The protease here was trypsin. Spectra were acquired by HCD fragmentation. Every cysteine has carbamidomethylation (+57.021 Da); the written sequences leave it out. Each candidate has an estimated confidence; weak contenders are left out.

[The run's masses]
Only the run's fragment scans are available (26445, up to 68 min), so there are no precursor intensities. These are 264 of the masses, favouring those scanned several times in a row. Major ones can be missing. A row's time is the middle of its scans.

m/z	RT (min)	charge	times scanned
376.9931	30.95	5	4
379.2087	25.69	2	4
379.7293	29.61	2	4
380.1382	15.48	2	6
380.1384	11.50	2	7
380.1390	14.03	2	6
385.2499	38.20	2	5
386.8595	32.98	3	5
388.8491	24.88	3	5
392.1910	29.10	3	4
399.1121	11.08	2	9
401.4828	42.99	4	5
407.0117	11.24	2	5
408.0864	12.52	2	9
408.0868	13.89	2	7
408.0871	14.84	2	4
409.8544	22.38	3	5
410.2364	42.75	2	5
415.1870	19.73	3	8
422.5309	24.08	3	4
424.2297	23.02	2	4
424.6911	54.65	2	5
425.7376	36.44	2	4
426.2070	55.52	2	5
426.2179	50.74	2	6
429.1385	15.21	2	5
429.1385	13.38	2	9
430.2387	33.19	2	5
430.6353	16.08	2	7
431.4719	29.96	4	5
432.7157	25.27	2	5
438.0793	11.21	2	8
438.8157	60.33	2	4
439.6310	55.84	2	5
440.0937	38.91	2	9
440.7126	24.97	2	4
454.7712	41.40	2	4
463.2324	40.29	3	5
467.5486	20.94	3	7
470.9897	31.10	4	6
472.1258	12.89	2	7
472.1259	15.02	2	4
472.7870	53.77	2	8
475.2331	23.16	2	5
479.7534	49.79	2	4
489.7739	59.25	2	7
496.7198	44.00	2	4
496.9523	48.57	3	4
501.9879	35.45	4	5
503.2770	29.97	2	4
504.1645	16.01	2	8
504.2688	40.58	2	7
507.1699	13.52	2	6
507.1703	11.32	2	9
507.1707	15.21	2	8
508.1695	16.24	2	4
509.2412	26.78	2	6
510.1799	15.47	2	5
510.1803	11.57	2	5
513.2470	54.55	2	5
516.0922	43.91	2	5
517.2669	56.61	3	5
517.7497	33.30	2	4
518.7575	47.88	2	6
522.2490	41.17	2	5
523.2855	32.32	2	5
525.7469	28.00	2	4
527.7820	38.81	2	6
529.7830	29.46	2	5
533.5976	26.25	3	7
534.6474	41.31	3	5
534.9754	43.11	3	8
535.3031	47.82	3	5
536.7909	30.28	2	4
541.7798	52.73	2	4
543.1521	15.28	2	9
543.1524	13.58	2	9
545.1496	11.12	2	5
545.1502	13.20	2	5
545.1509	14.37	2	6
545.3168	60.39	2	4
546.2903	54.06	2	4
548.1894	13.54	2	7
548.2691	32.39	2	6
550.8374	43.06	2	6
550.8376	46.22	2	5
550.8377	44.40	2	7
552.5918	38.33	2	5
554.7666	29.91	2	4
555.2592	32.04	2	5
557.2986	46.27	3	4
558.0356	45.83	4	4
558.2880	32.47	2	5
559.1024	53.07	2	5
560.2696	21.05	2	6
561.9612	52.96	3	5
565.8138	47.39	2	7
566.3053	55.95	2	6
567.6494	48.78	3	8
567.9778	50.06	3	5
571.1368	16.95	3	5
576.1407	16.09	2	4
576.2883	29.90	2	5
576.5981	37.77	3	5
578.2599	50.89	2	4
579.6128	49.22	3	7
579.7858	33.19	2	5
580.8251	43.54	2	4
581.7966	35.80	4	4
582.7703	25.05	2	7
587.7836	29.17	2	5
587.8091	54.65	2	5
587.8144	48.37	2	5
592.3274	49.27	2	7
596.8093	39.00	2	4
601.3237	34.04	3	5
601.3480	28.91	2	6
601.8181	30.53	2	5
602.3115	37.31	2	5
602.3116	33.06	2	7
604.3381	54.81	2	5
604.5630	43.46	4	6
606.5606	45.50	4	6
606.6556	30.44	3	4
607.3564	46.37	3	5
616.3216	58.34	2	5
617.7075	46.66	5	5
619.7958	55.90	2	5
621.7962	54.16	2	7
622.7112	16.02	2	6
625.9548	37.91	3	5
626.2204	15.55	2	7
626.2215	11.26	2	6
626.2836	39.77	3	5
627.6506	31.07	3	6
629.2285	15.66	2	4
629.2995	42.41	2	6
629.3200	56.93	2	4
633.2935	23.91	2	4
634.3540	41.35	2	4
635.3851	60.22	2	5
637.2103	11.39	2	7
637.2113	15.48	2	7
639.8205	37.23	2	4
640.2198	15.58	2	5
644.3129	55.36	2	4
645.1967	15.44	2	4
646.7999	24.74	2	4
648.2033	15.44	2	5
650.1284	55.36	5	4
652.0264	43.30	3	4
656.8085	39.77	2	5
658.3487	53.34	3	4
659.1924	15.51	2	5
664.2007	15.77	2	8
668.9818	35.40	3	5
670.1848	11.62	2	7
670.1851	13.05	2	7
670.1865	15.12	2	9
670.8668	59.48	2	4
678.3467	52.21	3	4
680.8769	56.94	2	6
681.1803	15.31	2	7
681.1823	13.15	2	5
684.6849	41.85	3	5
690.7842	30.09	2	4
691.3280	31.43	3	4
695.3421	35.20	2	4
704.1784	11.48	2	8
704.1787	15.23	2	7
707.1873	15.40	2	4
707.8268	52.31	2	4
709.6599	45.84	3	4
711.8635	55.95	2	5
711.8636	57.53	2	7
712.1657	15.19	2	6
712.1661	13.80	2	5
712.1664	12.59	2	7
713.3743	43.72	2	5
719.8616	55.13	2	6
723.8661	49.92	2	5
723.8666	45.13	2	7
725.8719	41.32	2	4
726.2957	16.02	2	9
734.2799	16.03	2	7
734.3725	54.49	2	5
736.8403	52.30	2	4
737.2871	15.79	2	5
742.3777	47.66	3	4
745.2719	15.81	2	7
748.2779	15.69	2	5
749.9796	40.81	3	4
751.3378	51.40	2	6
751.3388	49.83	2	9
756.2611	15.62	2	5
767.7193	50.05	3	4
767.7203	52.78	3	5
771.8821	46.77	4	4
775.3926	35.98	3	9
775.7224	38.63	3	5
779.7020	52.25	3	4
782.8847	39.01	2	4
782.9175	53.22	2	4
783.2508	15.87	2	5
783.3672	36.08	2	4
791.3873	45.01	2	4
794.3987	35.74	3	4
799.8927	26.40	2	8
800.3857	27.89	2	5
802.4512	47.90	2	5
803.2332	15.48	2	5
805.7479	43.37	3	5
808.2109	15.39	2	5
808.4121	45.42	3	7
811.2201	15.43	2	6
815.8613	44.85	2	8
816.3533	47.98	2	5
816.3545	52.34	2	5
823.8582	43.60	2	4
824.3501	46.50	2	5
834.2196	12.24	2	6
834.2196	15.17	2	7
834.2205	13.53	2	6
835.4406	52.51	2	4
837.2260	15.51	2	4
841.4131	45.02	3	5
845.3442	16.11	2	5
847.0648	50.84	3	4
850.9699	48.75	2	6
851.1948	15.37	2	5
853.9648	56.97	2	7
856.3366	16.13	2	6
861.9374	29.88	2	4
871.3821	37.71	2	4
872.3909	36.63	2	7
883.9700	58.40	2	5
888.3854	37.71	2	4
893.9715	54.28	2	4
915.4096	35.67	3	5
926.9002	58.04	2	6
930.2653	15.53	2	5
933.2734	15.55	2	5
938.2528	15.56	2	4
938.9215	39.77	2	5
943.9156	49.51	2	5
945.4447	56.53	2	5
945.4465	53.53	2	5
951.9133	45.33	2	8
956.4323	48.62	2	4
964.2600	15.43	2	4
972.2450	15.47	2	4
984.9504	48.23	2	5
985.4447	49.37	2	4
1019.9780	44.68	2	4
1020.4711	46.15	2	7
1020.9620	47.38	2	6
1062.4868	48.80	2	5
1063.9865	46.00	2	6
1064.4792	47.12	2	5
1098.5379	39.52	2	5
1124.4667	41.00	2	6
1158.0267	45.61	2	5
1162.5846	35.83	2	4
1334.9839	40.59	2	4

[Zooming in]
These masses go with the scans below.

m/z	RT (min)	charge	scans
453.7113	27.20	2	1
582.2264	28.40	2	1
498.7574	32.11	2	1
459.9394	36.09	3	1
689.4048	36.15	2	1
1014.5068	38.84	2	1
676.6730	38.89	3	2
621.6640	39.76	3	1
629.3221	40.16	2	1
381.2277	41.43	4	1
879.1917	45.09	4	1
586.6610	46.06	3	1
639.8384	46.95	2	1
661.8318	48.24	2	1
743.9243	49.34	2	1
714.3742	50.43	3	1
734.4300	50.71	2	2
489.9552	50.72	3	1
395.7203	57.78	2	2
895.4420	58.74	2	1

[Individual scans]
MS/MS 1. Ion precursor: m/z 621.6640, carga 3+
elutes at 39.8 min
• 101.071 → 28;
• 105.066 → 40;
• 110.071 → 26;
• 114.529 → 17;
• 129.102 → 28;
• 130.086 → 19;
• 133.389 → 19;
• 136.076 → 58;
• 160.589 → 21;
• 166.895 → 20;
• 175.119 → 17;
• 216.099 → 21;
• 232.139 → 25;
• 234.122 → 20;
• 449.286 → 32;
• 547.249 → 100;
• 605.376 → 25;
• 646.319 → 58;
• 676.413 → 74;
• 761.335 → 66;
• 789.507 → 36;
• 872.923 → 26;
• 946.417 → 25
Peptide: VVHLVGAIQNADVGEEGR
How sure: 0.99
Fragment annotation:
175.119: y1
232.139: y2
547.249: y5
646.319: y6
761.335: y7
946.417: y9
449.286: b4
605.376: b6
676.413: b7
789.507: b8
101.071: Imm-Q
110.071: Imm-H

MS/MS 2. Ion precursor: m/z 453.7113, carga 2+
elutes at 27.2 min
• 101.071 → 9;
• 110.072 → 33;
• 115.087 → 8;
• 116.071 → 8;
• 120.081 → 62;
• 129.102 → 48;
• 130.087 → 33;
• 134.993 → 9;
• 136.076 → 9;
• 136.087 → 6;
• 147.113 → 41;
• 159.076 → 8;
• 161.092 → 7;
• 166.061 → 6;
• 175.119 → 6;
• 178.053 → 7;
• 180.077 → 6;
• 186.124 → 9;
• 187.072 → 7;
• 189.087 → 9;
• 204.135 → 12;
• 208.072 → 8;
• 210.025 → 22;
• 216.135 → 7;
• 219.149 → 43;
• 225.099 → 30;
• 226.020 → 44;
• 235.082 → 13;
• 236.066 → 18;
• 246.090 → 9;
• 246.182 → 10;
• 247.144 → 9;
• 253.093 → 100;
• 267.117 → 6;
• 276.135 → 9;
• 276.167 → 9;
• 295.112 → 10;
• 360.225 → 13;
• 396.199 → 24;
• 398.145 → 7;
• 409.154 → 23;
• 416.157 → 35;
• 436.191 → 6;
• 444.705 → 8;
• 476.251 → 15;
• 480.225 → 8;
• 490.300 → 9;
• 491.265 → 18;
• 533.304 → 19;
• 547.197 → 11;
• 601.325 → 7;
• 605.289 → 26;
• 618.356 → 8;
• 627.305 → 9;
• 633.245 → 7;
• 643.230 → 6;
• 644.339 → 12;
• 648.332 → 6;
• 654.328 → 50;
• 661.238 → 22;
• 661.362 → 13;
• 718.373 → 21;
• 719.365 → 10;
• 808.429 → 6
Peptide: DHYMNVK
How sure: 0.99
Fragment annotation:
147.113: y1
246.182: y2
360.225: y3
491.265: y4
654.328: y5
396.199: y6^2+
253.093: b2
416.157: b3
547.197: b4
661.238: b5
129.102: y1-H2O
130.087: y1-NH3
235.082: b2-H2O
398.145: b3-H2O
643.230: b5-H2O
225.099: a2
633.245: a5
444.705: precursor-H2O^2+
246.090: internal-MN
267.117: internal-YM-CO
295.112: internal-YM
409.154: internal-YMN
110.072: Imm-H
136.076: Imm-Y

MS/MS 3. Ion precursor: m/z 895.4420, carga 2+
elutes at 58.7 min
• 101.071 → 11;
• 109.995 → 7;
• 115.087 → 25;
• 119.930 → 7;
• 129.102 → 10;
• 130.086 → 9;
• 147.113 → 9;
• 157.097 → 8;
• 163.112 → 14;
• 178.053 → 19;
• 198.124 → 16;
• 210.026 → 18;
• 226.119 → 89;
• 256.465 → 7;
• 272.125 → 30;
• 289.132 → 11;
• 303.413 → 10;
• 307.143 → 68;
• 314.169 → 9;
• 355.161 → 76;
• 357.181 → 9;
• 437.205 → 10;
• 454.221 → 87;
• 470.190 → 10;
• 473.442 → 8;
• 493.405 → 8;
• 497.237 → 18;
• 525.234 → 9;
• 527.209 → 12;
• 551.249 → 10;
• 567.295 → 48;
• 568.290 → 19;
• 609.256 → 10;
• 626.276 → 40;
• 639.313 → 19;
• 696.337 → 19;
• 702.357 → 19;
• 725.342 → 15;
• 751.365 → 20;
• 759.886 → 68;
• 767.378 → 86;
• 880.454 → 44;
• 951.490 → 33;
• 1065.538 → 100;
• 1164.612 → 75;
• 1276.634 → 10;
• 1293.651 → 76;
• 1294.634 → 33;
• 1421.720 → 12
Peptide: VGDPQEVNAIAELFCK
How sure: 0.99
Fragment annotation:
147.113: y1
307.143: y2
567.295: y4
696.337: y5
767.378: y6
880.454: y7
951.490: y8
1065.538: y9
1164.612: y10
1293.651: y11
1421.720: y12
759.886: y13^2+
157.097: b2
272.125: b3
497.237: b5
626.276: b6
725.342: b7
130.086: y1-NH3
289.132: y2-H2O
1276.634: y11-NH3
702.357: y12-H2O^2+
751.365: y13-NH3^2+
609.256: b6-NH3
129.102: a2
198.124: internal-PQ-CO
226.119: internal-PQ
314.169: internal-IAE
355.161: internal-PQE
470.190: internal-DPQE
639.313: internal-PQEVNA
101.071: Imm-Q

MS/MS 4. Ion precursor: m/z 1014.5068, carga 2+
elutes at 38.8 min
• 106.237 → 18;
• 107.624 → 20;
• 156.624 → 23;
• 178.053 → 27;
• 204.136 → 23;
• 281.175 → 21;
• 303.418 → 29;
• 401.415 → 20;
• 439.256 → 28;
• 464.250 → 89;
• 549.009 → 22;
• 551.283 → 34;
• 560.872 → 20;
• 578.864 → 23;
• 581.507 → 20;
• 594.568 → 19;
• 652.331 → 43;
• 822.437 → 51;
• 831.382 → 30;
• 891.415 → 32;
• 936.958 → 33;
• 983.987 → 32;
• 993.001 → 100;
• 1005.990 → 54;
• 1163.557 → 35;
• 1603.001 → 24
Peptide: LPIDEGHETGRGLTSPYGK via the M+1 peak
How sure: 0.90
Fragment annotation:
204.136: y2
464.250: y4
551.283: y5
652.331: y6
822.437: y8
439.256: b4
891.415: b8

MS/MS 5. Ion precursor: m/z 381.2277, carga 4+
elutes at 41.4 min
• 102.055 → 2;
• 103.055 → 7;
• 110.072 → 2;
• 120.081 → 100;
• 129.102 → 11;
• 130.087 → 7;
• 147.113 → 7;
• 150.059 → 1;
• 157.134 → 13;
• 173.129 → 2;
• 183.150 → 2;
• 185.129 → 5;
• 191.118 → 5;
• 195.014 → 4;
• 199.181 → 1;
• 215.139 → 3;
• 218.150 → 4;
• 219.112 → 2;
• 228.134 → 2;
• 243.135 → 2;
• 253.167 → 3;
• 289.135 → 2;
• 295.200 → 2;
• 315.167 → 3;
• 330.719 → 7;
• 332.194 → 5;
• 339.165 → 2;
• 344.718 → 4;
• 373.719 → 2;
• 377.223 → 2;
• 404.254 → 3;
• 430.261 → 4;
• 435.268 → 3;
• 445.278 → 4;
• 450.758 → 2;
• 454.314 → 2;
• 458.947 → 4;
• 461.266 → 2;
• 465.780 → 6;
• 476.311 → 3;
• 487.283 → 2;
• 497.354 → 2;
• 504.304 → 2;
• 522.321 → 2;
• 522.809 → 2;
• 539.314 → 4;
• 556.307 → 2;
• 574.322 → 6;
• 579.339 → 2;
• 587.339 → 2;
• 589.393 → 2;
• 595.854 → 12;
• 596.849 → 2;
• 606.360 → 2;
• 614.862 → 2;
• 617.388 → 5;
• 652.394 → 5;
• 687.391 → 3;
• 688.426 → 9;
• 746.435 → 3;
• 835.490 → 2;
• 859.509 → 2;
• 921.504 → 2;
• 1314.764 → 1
Peptide: FALLRPHLEINAK
How sure: 0.99
Fragment annotation:
147.113: y1
218.150: y2
574.322: y5
687.391: y6
921.504: y8
461.266: y8^2+
652.394: y11^2+
435.268: y11^3+
458.947: y12^3+
219.112: b2
332.194: b3
445.278: b4
835.490: b7
539.314: b9^2+
595.854: b10^2+
129.102: y1-H2O
130.087: y1-NH3
315.167: y3-NH3
556.307: y5-H2O
465.780: b8-H2O^2+
587.339: b10-NH3^2+
191.118: a2
157.134: internal-AL-CO
185.129: internal-AL
215.139: internal-LE-CO
228.134: internal-IN
243.135: internal-LE
454.314: internal-ALLR
504.304: internal-LRPH
102.055: Imm-E
110.072: Imm-H
120.081: Imm-F

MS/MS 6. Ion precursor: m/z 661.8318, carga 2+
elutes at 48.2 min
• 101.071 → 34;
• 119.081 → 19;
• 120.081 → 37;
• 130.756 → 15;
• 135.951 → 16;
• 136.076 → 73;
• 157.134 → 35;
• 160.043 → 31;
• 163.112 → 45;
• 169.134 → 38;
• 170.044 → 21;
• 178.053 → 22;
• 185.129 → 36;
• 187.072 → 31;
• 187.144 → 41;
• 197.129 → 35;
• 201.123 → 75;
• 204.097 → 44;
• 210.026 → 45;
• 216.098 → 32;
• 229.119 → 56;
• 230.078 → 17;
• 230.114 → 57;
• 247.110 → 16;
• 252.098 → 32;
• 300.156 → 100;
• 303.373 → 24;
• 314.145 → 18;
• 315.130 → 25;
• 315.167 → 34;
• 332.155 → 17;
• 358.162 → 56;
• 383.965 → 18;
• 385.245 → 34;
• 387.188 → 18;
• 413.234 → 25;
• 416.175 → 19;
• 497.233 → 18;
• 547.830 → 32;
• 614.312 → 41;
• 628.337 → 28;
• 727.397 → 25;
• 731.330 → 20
Peptide: IADISQVYTQNA
How sure: 0.99
Fragment annotation:
204.097: y2
332.155: y3
185.129: b2
300.156: b3
413.234: b4
628.337: b6
727.397: b7
187.072: y2-NH3
314.145: y3-H2O
315.130: y3-NH3
416.175: y4-NH3
157.134: a2
385.245: a4
315.167: internal-SQV
387.188: internal-ADIS
101.071: Imm-Q
136.076: Imm-Y

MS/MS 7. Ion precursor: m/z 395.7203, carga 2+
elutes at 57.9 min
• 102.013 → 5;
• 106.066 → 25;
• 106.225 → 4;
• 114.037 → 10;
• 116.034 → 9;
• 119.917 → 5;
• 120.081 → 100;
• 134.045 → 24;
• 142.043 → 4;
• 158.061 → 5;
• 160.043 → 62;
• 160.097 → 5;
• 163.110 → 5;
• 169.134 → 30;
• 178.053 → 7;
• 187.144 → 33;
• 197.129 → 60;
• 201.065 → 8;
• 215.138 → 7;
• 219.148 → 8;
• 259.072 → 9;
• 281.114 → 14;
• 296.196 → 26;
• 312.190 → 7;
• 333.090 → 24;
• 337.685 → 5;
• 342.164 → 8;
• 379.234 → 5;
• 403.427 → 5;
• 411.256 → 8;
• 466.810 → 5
Peptide: TLPVVFD
How sure: 0.95
Fragment annotation:
134.045: y1
281.114: y2
215.138: b2
312.190: b3
411.256: b4
116.034: y1-H2O
197.129: b2-H2O
187.144: a2
296.196: internal-PVV
120.081: Imm-F

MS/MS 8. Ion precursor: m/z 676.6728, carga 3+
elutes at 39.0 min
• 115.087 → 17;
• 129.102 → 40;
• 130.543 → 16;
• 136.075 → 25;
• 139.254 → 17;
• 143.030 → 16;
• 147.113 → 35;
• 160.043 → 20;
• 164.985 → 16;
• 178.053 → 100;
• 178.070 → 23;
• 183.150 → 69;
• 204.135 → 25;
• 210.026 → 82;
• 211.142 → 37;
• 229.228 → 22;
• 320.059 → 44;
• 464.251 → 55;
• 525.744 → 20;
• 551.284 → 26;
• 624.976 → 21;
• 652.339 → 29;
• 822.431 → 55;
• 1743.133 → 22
Peptide: LPIDEGHETGRGLTSPYGK via the M+1 peak
How sure: 0.90
Fragment annotation:
147.113: y1
204.135: y2
464.251: y4
551.284: y5
652.339: y6
822.431: y8
211.142: b2
129.102: y1-H2O
183.150: a2
136.075: Imm-Y

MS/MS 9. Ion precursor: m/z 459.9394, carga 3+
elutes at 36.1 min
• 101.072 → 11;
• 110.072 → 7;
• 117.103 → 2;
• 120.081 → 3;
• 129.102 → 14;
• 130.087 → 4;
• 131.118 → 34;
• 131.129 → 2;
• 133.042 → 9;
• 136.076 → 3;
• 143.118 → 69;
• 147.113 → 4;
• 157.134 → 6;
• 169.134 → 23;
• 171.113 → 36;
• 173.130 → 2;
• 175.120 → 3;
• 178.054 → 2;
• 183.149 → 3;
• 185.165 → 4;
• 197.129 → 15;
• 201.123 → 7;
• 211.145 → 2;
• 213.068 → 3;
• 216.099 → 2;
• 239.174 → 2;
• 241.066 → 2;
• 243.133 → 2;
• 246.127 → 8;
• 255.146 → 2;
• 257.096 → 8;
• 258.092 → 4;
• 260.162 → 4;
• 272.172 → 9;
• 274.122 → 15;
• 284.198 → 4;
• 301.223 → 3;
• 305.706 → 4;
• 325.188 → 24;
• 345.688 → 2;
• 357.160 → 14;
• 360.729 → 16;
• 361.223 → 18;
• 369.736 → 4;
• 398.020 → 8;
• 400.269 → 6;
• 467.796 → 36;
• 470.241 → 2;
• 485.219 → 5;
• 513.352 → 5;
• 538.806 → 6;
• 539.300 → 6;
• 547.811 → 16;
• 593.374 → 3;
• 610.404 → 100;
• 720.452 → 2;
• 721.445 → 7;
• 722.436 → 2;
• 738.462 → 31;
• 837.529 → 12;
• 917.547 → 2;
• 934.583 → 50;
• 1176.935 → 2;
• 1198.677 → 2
Peptide: AVLCPVQPIKPR
How sure: 0.99
Fragment annotation:
175.120: y1
272.172: y2
400.269: y3
513.352: y4
610.404: y5
305.706: y5^2+
738.462: y6
369.736: y6^2+
837.529: y7
934.583: y8
467.796: y8^2+
547.811: y9^2+
171.113: b2
284.198: b3
255.146: y2-NH3
593.374: y5-NH3
361.223: y6-NH3^2+
539.300: y9-NH3^2+
143.118: a2
169.134: internal-PV-CO
183.149: internal-PI-CO
197.129: internal-PV
211.145: internal-PI
246.127: internal-LC-CO
258.092: internal-CP
274.122: internal-LC
325.188: internal-PVQ
357.160: internal-CPV
470.241: internal-VLCP
485.219: internal-CPVQ
101.072: Imm-Q
133.042: Imm-C(cam)

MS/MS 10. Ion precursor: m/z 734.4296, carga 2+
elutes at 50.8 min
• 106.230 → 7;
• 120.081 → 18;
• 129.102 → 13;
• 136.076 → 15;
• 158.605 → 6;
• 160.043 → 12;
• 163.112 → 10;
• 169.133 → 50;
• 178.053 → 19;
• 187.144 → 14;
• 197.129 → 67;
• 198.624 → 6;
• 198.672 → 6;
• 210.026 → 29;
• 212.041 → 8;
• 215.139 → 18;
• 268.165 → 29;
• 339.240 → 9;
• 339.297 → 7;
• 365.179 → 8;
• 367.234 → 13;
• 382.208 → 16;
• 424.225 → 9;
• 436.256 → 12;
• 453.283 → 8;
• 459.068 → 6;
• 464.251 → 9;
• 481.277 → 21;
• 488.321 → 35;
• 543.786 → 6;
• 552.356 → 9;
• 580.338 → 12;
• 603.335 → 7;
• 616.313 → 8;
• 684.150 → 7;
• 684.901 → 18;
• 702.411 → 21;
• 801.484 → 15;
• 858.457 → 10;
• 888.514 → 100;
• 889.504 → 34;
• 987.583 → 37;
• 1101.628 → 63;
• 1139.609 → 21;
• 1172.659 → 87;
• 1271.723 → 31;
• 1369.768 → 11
Peptide: VPVANVSVVDLTVR
How sure: 0.99
Fragment annotation:
488.321: y4
603.335: y5
702.411: y6
801.484: y7
888.514: y8
987.583: y9
1101.628: y10
1172.659: y11
1271.723: y12
684.901: y13^2+
197.129: b2
367.234: b4
481.277: b5
580.338: b6
436.256: y8-NH3^2+
464.251: b5-NH3
169.133: a2
339.240: a4
453.283: a5
187.144: internal-LT-CO
215.139: internal-LT
268.165: internal-PVA
382.208: internal-PVAN

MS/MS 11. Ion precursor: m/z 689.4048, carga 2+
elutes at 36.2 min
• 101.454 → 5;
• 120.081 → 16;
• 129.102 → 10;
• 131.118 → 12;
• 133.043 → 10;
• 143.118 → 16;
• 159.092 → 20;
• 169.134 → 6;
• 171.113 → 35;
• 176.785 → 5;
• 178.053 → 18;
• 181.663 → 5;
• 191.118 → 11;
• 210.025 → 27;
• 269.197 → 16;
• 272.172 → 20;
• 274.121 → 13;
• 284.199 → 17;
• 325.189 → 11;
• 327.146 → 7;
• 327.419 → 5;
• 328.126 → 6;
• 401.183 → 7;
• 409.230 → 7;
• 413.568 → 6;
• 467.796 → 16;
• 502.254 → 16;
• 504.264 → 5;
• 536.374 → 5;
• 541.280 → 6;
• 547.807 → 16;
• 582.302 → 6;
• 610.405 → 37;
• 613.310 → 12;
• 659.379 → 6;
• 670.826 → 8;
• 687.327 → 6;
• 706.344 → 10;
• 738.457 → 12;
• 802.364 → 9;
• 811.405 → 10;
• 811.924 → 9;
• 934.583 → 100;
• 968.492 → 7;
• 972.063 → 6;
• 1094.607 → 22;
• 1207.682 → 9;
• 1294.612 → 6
The same neutral mass as scan 9, at another charge and at about the same time. Shared peaks include that scan's b2, b3, y2, y5, y6, y8, y8^2+ and y9^2+.
Peptide: AVLCPVQPIKPR
How sure: 0.99
Fragment annotation:
272.172: y2
610.405: y5
738.457: y6
934.583: y8
467.796: y8^2+
1094.607: y9
547.807: y9^2+
1207.682: y10
171.113: b2
284.199: b3
541.280: b5
143.118: a2
274.121: internal-LC
325.189: internal-PVQ
133.043: Imm-C(cam)

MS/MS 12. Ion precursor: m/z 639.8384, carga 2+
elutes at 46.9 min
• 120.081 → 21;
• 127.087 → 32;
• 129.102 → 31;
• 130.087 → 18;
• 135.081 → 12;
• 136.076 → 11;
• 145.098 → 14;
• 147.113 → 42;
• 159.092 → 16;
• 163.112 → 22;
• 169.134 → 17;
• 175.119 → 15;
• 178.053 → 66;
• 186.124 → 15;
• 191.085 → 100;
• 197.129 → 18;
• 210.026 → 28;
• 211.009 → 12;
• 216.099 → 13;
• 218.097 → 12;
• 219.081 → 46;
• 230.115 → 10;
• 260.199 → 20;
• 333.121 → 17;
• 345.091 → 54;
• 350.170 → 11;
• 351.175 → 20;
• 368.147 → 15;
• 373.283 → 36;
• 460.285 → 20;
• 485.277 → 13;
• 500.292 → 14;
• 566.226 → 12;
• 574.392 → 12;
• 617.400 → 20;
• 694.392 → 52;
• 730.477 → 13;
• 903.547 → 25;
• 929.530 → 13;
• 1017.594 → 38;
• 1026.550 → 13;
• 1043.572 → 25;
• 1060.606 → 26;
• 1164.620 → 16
Peptide: M[Oxidation]ANTDLSR[Deamidated]LLK
How sure: 0.90
Fragment annotation:
147.113: y1
260.199: y2
373.283: y3
617.400: y5
730.477: y6
1060.606: y9
219.081: b2
333.121: b3
129.102: y1-H2O
130.087: y1-NH3
929.530: y8-NH3
1043.572: y9-NH3
191.085: a2

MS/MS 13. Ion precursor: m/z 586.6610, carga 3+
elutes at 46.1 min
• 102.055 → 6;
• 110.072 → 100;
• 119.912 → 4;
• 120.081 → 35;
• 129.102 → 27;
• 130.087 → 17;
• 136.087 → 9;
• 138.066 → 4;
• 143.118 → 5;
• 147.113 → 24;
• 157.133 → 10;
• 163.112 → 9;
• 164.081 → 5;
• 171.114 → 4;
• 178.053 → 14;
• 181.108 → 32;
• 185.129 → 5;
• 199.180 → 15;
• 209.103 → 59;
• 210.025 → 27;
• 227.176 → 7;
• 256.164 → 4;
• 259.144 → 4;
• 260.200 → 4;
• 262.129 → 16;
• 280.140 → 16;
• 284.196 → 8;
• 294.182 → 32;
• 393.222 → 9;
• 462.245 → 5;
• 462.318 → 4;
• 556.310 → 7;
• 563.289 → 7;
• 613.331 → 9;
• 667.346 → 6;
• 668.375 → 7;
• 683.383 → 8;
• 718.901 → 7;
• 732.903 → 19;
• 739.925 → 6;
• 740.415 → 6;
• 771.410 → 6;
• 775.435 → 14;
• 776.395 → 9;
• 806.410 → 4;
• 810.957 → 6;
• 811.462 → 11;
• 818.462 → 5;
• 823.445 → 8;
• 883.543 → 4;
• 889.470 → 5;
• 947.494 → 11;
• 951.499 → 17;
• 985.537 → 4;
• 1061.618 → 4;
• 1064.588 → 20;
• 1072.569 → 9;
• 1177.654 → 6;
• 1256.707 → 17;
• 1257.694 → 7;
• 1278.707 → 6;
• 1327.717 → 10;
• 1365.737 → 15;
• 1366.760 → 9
Peptide: HAAISTLLQRPFEFK
How sure: 0.99
Fragment annotation:
147.113: y1
294.182: y2
667.346: y5
823.445: y6
951.499: y7
1064.588: y8
1177.654: y9
1278.707: y10
1365.737: y11
683.383: y11^2+
739.925: y12^2+
775.435: y13^2+
810.957: y14^2+
209.103: b2
280.140: b3
393.222: b4
668.375: b12^2+
732.903: b13^2+
129.102: y1-H2O
130.087: y1-NH3
806.410: y6-NH3
262.129: b3-H2O
462.245: b5-H2O
563.289: b6-H2O
181.108: a2
157.133: internal-AI-CO
185.129: internal-AI
199.180: internal-LL-CO
227.176: internal-LL
256.164: internal-AAI
102.055: Imm-E
110.072: Imm-H
120.081: Imm-F
811.462: y14^2+ M+1

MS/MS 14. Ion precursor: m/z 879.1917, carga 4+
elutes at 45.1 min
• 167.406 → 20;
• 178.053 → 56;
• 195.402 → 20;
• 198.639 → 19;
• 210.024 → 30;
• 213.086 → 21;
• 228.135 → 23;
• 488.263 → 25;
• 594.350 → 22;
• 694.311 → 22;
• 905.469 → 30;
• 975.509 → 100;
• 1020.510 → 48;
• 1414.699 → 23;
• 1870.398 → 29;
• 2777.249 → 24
Peptide: VAGLGLDKKPLNQSADSDETPDTANPADTSLLMK via the M+1 peak
How sure: 0.60
Competing matches: anything else (prob. 0.40)
Fragment annotation:
975.509: y9
488.263: y9^2+
228.135: b3
905.469: b18^2+
1020.510: b20^2+
213.086: internal-PD

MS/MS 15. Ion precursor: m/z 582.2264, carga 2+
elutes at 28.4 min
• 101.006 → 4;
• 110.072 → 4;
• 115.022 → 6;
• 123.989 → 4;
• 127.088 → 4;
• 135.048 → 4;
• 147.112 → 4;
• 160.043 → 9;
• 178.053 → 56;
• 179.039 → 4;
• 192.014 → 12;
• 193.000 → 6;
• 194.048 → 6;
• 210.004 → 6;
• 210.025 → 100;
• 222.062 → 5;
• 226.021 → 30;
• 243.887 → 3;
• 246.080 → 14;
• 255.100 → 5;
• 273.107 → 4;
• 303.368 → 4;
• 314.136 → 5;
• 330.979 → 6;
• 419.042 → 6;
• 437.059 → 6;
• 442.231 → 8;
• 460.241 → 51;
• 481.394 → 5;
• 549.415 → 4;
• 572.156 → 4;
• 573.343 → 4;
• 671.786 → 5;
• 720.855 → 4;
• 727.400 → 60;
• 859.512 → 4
Peptide: not identified

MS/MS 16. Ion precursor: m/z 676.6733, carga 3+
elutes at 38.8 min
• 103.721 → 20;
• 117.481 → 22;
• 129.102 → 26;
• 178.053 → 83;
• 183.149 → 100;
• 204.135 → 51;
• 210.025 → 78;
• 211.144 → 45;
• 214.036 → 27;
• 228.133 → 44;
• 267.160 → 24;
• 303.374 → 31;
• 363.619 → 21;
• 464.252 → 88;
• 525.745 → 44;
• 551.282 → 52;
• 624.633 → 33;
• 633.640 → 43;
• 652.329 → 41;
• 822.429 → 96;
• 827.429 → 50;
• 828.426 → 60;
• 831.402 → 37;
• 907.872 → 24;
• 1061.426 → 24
Peptide: LPIDEGHETGRGLTSPYGK via the M+1 peak
How sure: 0.90
Fragment annotation:
204.135: y2
464.252: y4
551.282: y5
652.329: y6
822.429: y8
211.144: b2
129.102: y1-H2O
183.149: a2

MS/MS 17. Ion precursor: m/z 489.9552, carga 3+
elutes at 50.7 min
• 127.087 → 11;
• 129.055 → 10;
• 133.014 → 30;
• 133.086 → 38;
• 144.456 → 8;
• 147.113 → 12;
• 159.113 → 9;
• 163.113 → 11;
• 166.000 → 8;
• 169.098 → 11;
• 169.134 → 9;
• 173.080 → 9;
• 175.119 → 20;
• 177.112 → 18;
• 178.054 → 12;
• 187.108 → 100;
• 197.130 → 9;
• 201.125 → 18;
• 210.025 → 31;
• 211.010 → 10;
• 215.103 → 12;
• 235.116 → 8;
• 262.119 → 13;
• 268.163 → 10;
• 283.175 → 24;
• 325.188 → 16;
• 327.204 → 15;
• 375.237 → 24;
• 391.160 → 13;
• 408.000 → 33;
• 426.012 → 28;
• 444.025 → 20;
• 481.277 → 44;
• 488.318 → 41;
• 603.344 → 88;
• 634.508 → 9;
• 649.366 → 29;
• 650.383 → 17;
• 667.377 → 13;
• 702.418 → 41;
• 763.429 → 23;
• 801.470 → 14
Same neutral mass as scan 10, in a different charge state and at about the same time. The peaks in common include that scan's b2, b5, y4, y5 and y6.
Peptide: VPVANVSVVDLTVR
How sure: 0.99
Fragment annotation:
175.119: y1
375.237: y3
488.318: y4
603.344: y5
702.418: y6
197.130: b2
481.277: b5
667.377: b7
649.366: b7-H2O
169.134: a2
268.163: internal-PVA

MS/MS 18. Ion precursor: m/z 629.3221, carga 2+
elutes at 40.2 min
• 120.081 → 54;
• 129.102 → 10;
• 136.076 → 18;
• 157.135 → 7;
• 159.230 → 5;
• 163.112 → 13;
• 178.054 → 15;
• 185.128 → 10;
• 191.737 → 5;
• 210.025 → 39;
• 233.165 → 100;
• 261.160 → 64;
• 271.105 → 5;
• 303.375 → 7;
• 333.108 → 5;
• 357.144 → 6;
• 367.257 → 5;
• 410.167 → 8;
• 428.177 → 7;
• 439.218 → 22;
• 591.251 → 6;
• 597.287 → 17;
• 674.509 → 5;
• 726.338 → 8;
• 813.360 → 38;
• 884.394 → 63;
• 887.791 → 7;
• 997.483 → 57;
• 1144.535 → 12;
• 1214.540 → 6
Peptide: IFIASESAYEK
How sure: 0.99
Fragment annotation:
439.218: y3
597.287: y5
726.338: y6
813.360: y7
884.394: y8
997.483: y9
1144.535: y10
261.160: b2
129.102: y1-H2O
233.165: a2
157.135: internal-IA-CO
185.128: internal-IA
120.081: Imm-F
136.076: Imm-Y

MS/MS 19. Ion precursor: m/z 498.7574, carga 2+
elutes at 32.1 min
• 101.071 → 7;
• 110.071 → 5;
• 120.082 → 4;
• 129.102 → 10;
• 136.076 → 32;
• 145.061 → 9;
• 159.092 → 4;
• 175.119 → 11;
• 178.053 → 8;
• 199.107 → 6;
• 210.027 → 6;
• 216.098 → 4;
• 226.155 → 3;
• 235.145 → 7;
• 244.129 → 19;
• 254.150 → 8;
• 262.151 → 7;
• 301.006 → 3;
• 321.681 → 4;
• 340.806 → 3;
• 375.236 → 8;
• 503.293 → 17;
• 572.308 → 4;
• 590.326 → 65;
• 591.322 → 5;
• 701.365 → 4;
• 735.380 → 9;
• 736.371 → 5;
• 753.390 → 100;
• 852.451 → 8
Peptide: SGVYSQISR
How sure: 0.99
Fragment annotation:
175.119: y1
262.151: y2
375.236: y3
503.293: y4
590.326: y5
753.390: y6
852.451: y7
145.061: b2
244.129: b3
216.098: internal-SQ
101.071: Imm-Q
136.076: Imm-Y

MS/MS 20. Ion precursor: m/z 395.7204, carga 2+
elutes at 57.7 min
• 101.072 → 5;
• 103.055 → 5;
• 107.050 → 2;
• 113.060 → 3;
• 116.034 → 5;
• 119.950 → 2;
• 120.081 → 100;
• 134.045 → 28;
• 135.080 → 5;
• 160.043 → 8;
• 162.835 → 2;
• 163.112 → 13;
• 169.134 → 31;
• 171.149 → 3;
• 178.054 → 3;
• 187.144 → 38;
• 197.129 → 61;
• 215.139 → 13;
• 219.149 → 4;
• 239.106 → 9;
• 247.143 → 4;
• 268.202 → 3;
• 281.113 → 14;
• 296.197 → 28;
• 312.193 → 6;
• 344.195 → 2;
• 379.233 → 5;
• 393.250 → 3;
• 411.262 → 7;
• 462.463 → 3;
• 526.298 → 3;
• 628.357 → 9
Same precursor as scan 7 and at about the same time. The peaks in common include scan 7's b2, b3, b4, y1 and y2.
Peptide: TLPVVFD
How sure: 0.98
Fragment annotation:
134.045: y1
281.113: y2
215.139: b2
312.193: b3
411.262: b4
116.034: y1-H2O
197.129: b2-H2O
393.250: b4-H2O
187.144: a2
219.149: internal-VF-CO
247.143: internal-VF
296.197: internal-PVV
120.081: Imm-F

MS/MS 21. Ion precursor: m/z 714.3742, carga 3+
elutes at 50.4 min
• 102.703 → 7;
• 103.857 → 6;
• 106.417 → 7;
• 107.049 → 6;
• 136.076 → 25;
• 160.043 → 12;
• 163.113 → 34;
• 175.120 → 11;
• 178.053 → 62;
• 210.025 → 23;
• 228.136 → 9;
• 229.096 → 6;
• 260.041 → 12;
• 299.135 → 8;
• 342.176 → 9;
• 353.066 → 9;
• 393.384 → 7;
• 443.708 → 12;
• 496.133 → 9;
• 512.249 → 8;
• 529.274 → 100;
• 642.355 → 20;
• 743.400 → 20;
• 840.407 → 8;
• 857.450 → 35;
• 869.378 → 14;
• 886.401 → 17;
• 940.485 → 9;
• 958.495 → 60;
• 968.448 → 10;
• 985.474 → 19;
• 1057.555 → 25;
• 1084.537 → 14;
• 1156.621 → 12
Peptide: INNACLEAVVVTNTIPQER
How sure: 0.99
Fragment annotation:
175.120: y1
529.274: y4
642.355: y5
743.400: y6
857.450: y7
958.495: y8
1057.555: y9
1156.621: y10
228.136: b2
342.176: b3
886.401: b8
985.474: b9
1084.537: b10
512.249: y4-NH3
840.407: y7-NH3
940.485: y8-H2O
869.378: b8-NH3
968.448: b9-NH3

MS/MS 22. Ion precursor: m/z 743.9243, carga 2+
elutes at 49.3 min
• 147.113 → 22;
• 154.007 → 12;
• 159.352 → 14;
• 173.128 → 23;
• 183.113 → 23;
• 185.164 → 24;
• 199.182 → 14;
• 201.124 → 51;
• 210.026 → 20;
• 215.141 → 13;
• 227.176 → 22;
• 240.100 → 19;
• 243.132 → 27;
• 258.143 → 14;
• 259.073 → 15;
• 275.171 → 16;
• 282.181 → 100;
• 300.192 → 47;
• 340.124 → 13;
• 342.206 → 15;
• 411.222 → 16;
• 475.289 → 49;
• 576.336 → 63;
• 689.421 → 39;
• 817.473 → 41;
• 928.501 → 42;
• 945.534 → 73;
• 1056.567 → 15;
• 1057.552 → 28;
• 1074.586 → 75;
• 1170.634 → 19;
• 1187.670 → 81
Peptide: ISVLEQQLTSLQK
How sure: 0.99
Fragment annotation:
147.113: y1
275.171: y2
475.289: y4
576.336: y5
689.421: y6
817.473: y7
945.534: y8
1074.586: y9
1187.670: y10
201.124: b2
300.192: b3
258.143: y2-NH3
928.501: y8-NH3
1056.567: y9-H2O
1057.552: y9-NH3
1170.634: y10-NH3
183.113: b2-H2O
282.181: b3-H2O
173.128: a2
215.141: internal-LT
243.132: internal-LE

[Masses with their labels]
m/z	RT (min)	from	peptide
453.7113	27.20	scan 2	DHYMNVK
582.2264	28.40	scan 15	unassigned
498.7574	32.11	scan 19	SGVYSQISR
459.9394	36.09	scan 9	AVLCPVQPIKPR
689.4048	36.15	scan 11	AVLCPVQPIKPR
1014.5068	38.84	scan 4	LPIDEGHETGRGLTSPYGK via the M+1 peak
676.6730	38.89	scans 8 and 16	LPIDEGHETGRGLTSPYGK via the M+1 peak
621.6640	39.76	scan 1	VVHLVGAIQNADVGEEGR
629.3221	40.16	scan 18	IFIASESAYEK
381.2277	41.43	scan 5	FALLRPHLEINAK
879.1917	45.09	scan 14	VAGLGLDKKPLNQSADSDETPDTANPADTSLLMK via the M+1 peak (uncertain)
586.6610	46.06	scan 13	HAAISTLLQRPFEFK
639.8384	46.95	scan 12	M[Oxidation]ANTDLSR[Deamidated]LLK
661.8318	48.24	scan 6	IADISQVYTQNA
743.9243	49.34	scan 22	ISVLEQQLTSLQK
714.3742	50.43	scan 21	INNACLEAVVVTNTIPQER
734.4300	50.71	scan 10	VPVANVSVVDLTVR
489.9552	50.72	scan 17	VPVANVSVVDLTVR
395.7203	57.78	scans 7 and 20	TLPVVFD
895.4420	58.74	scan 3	VGDPQEVNAIAELFCK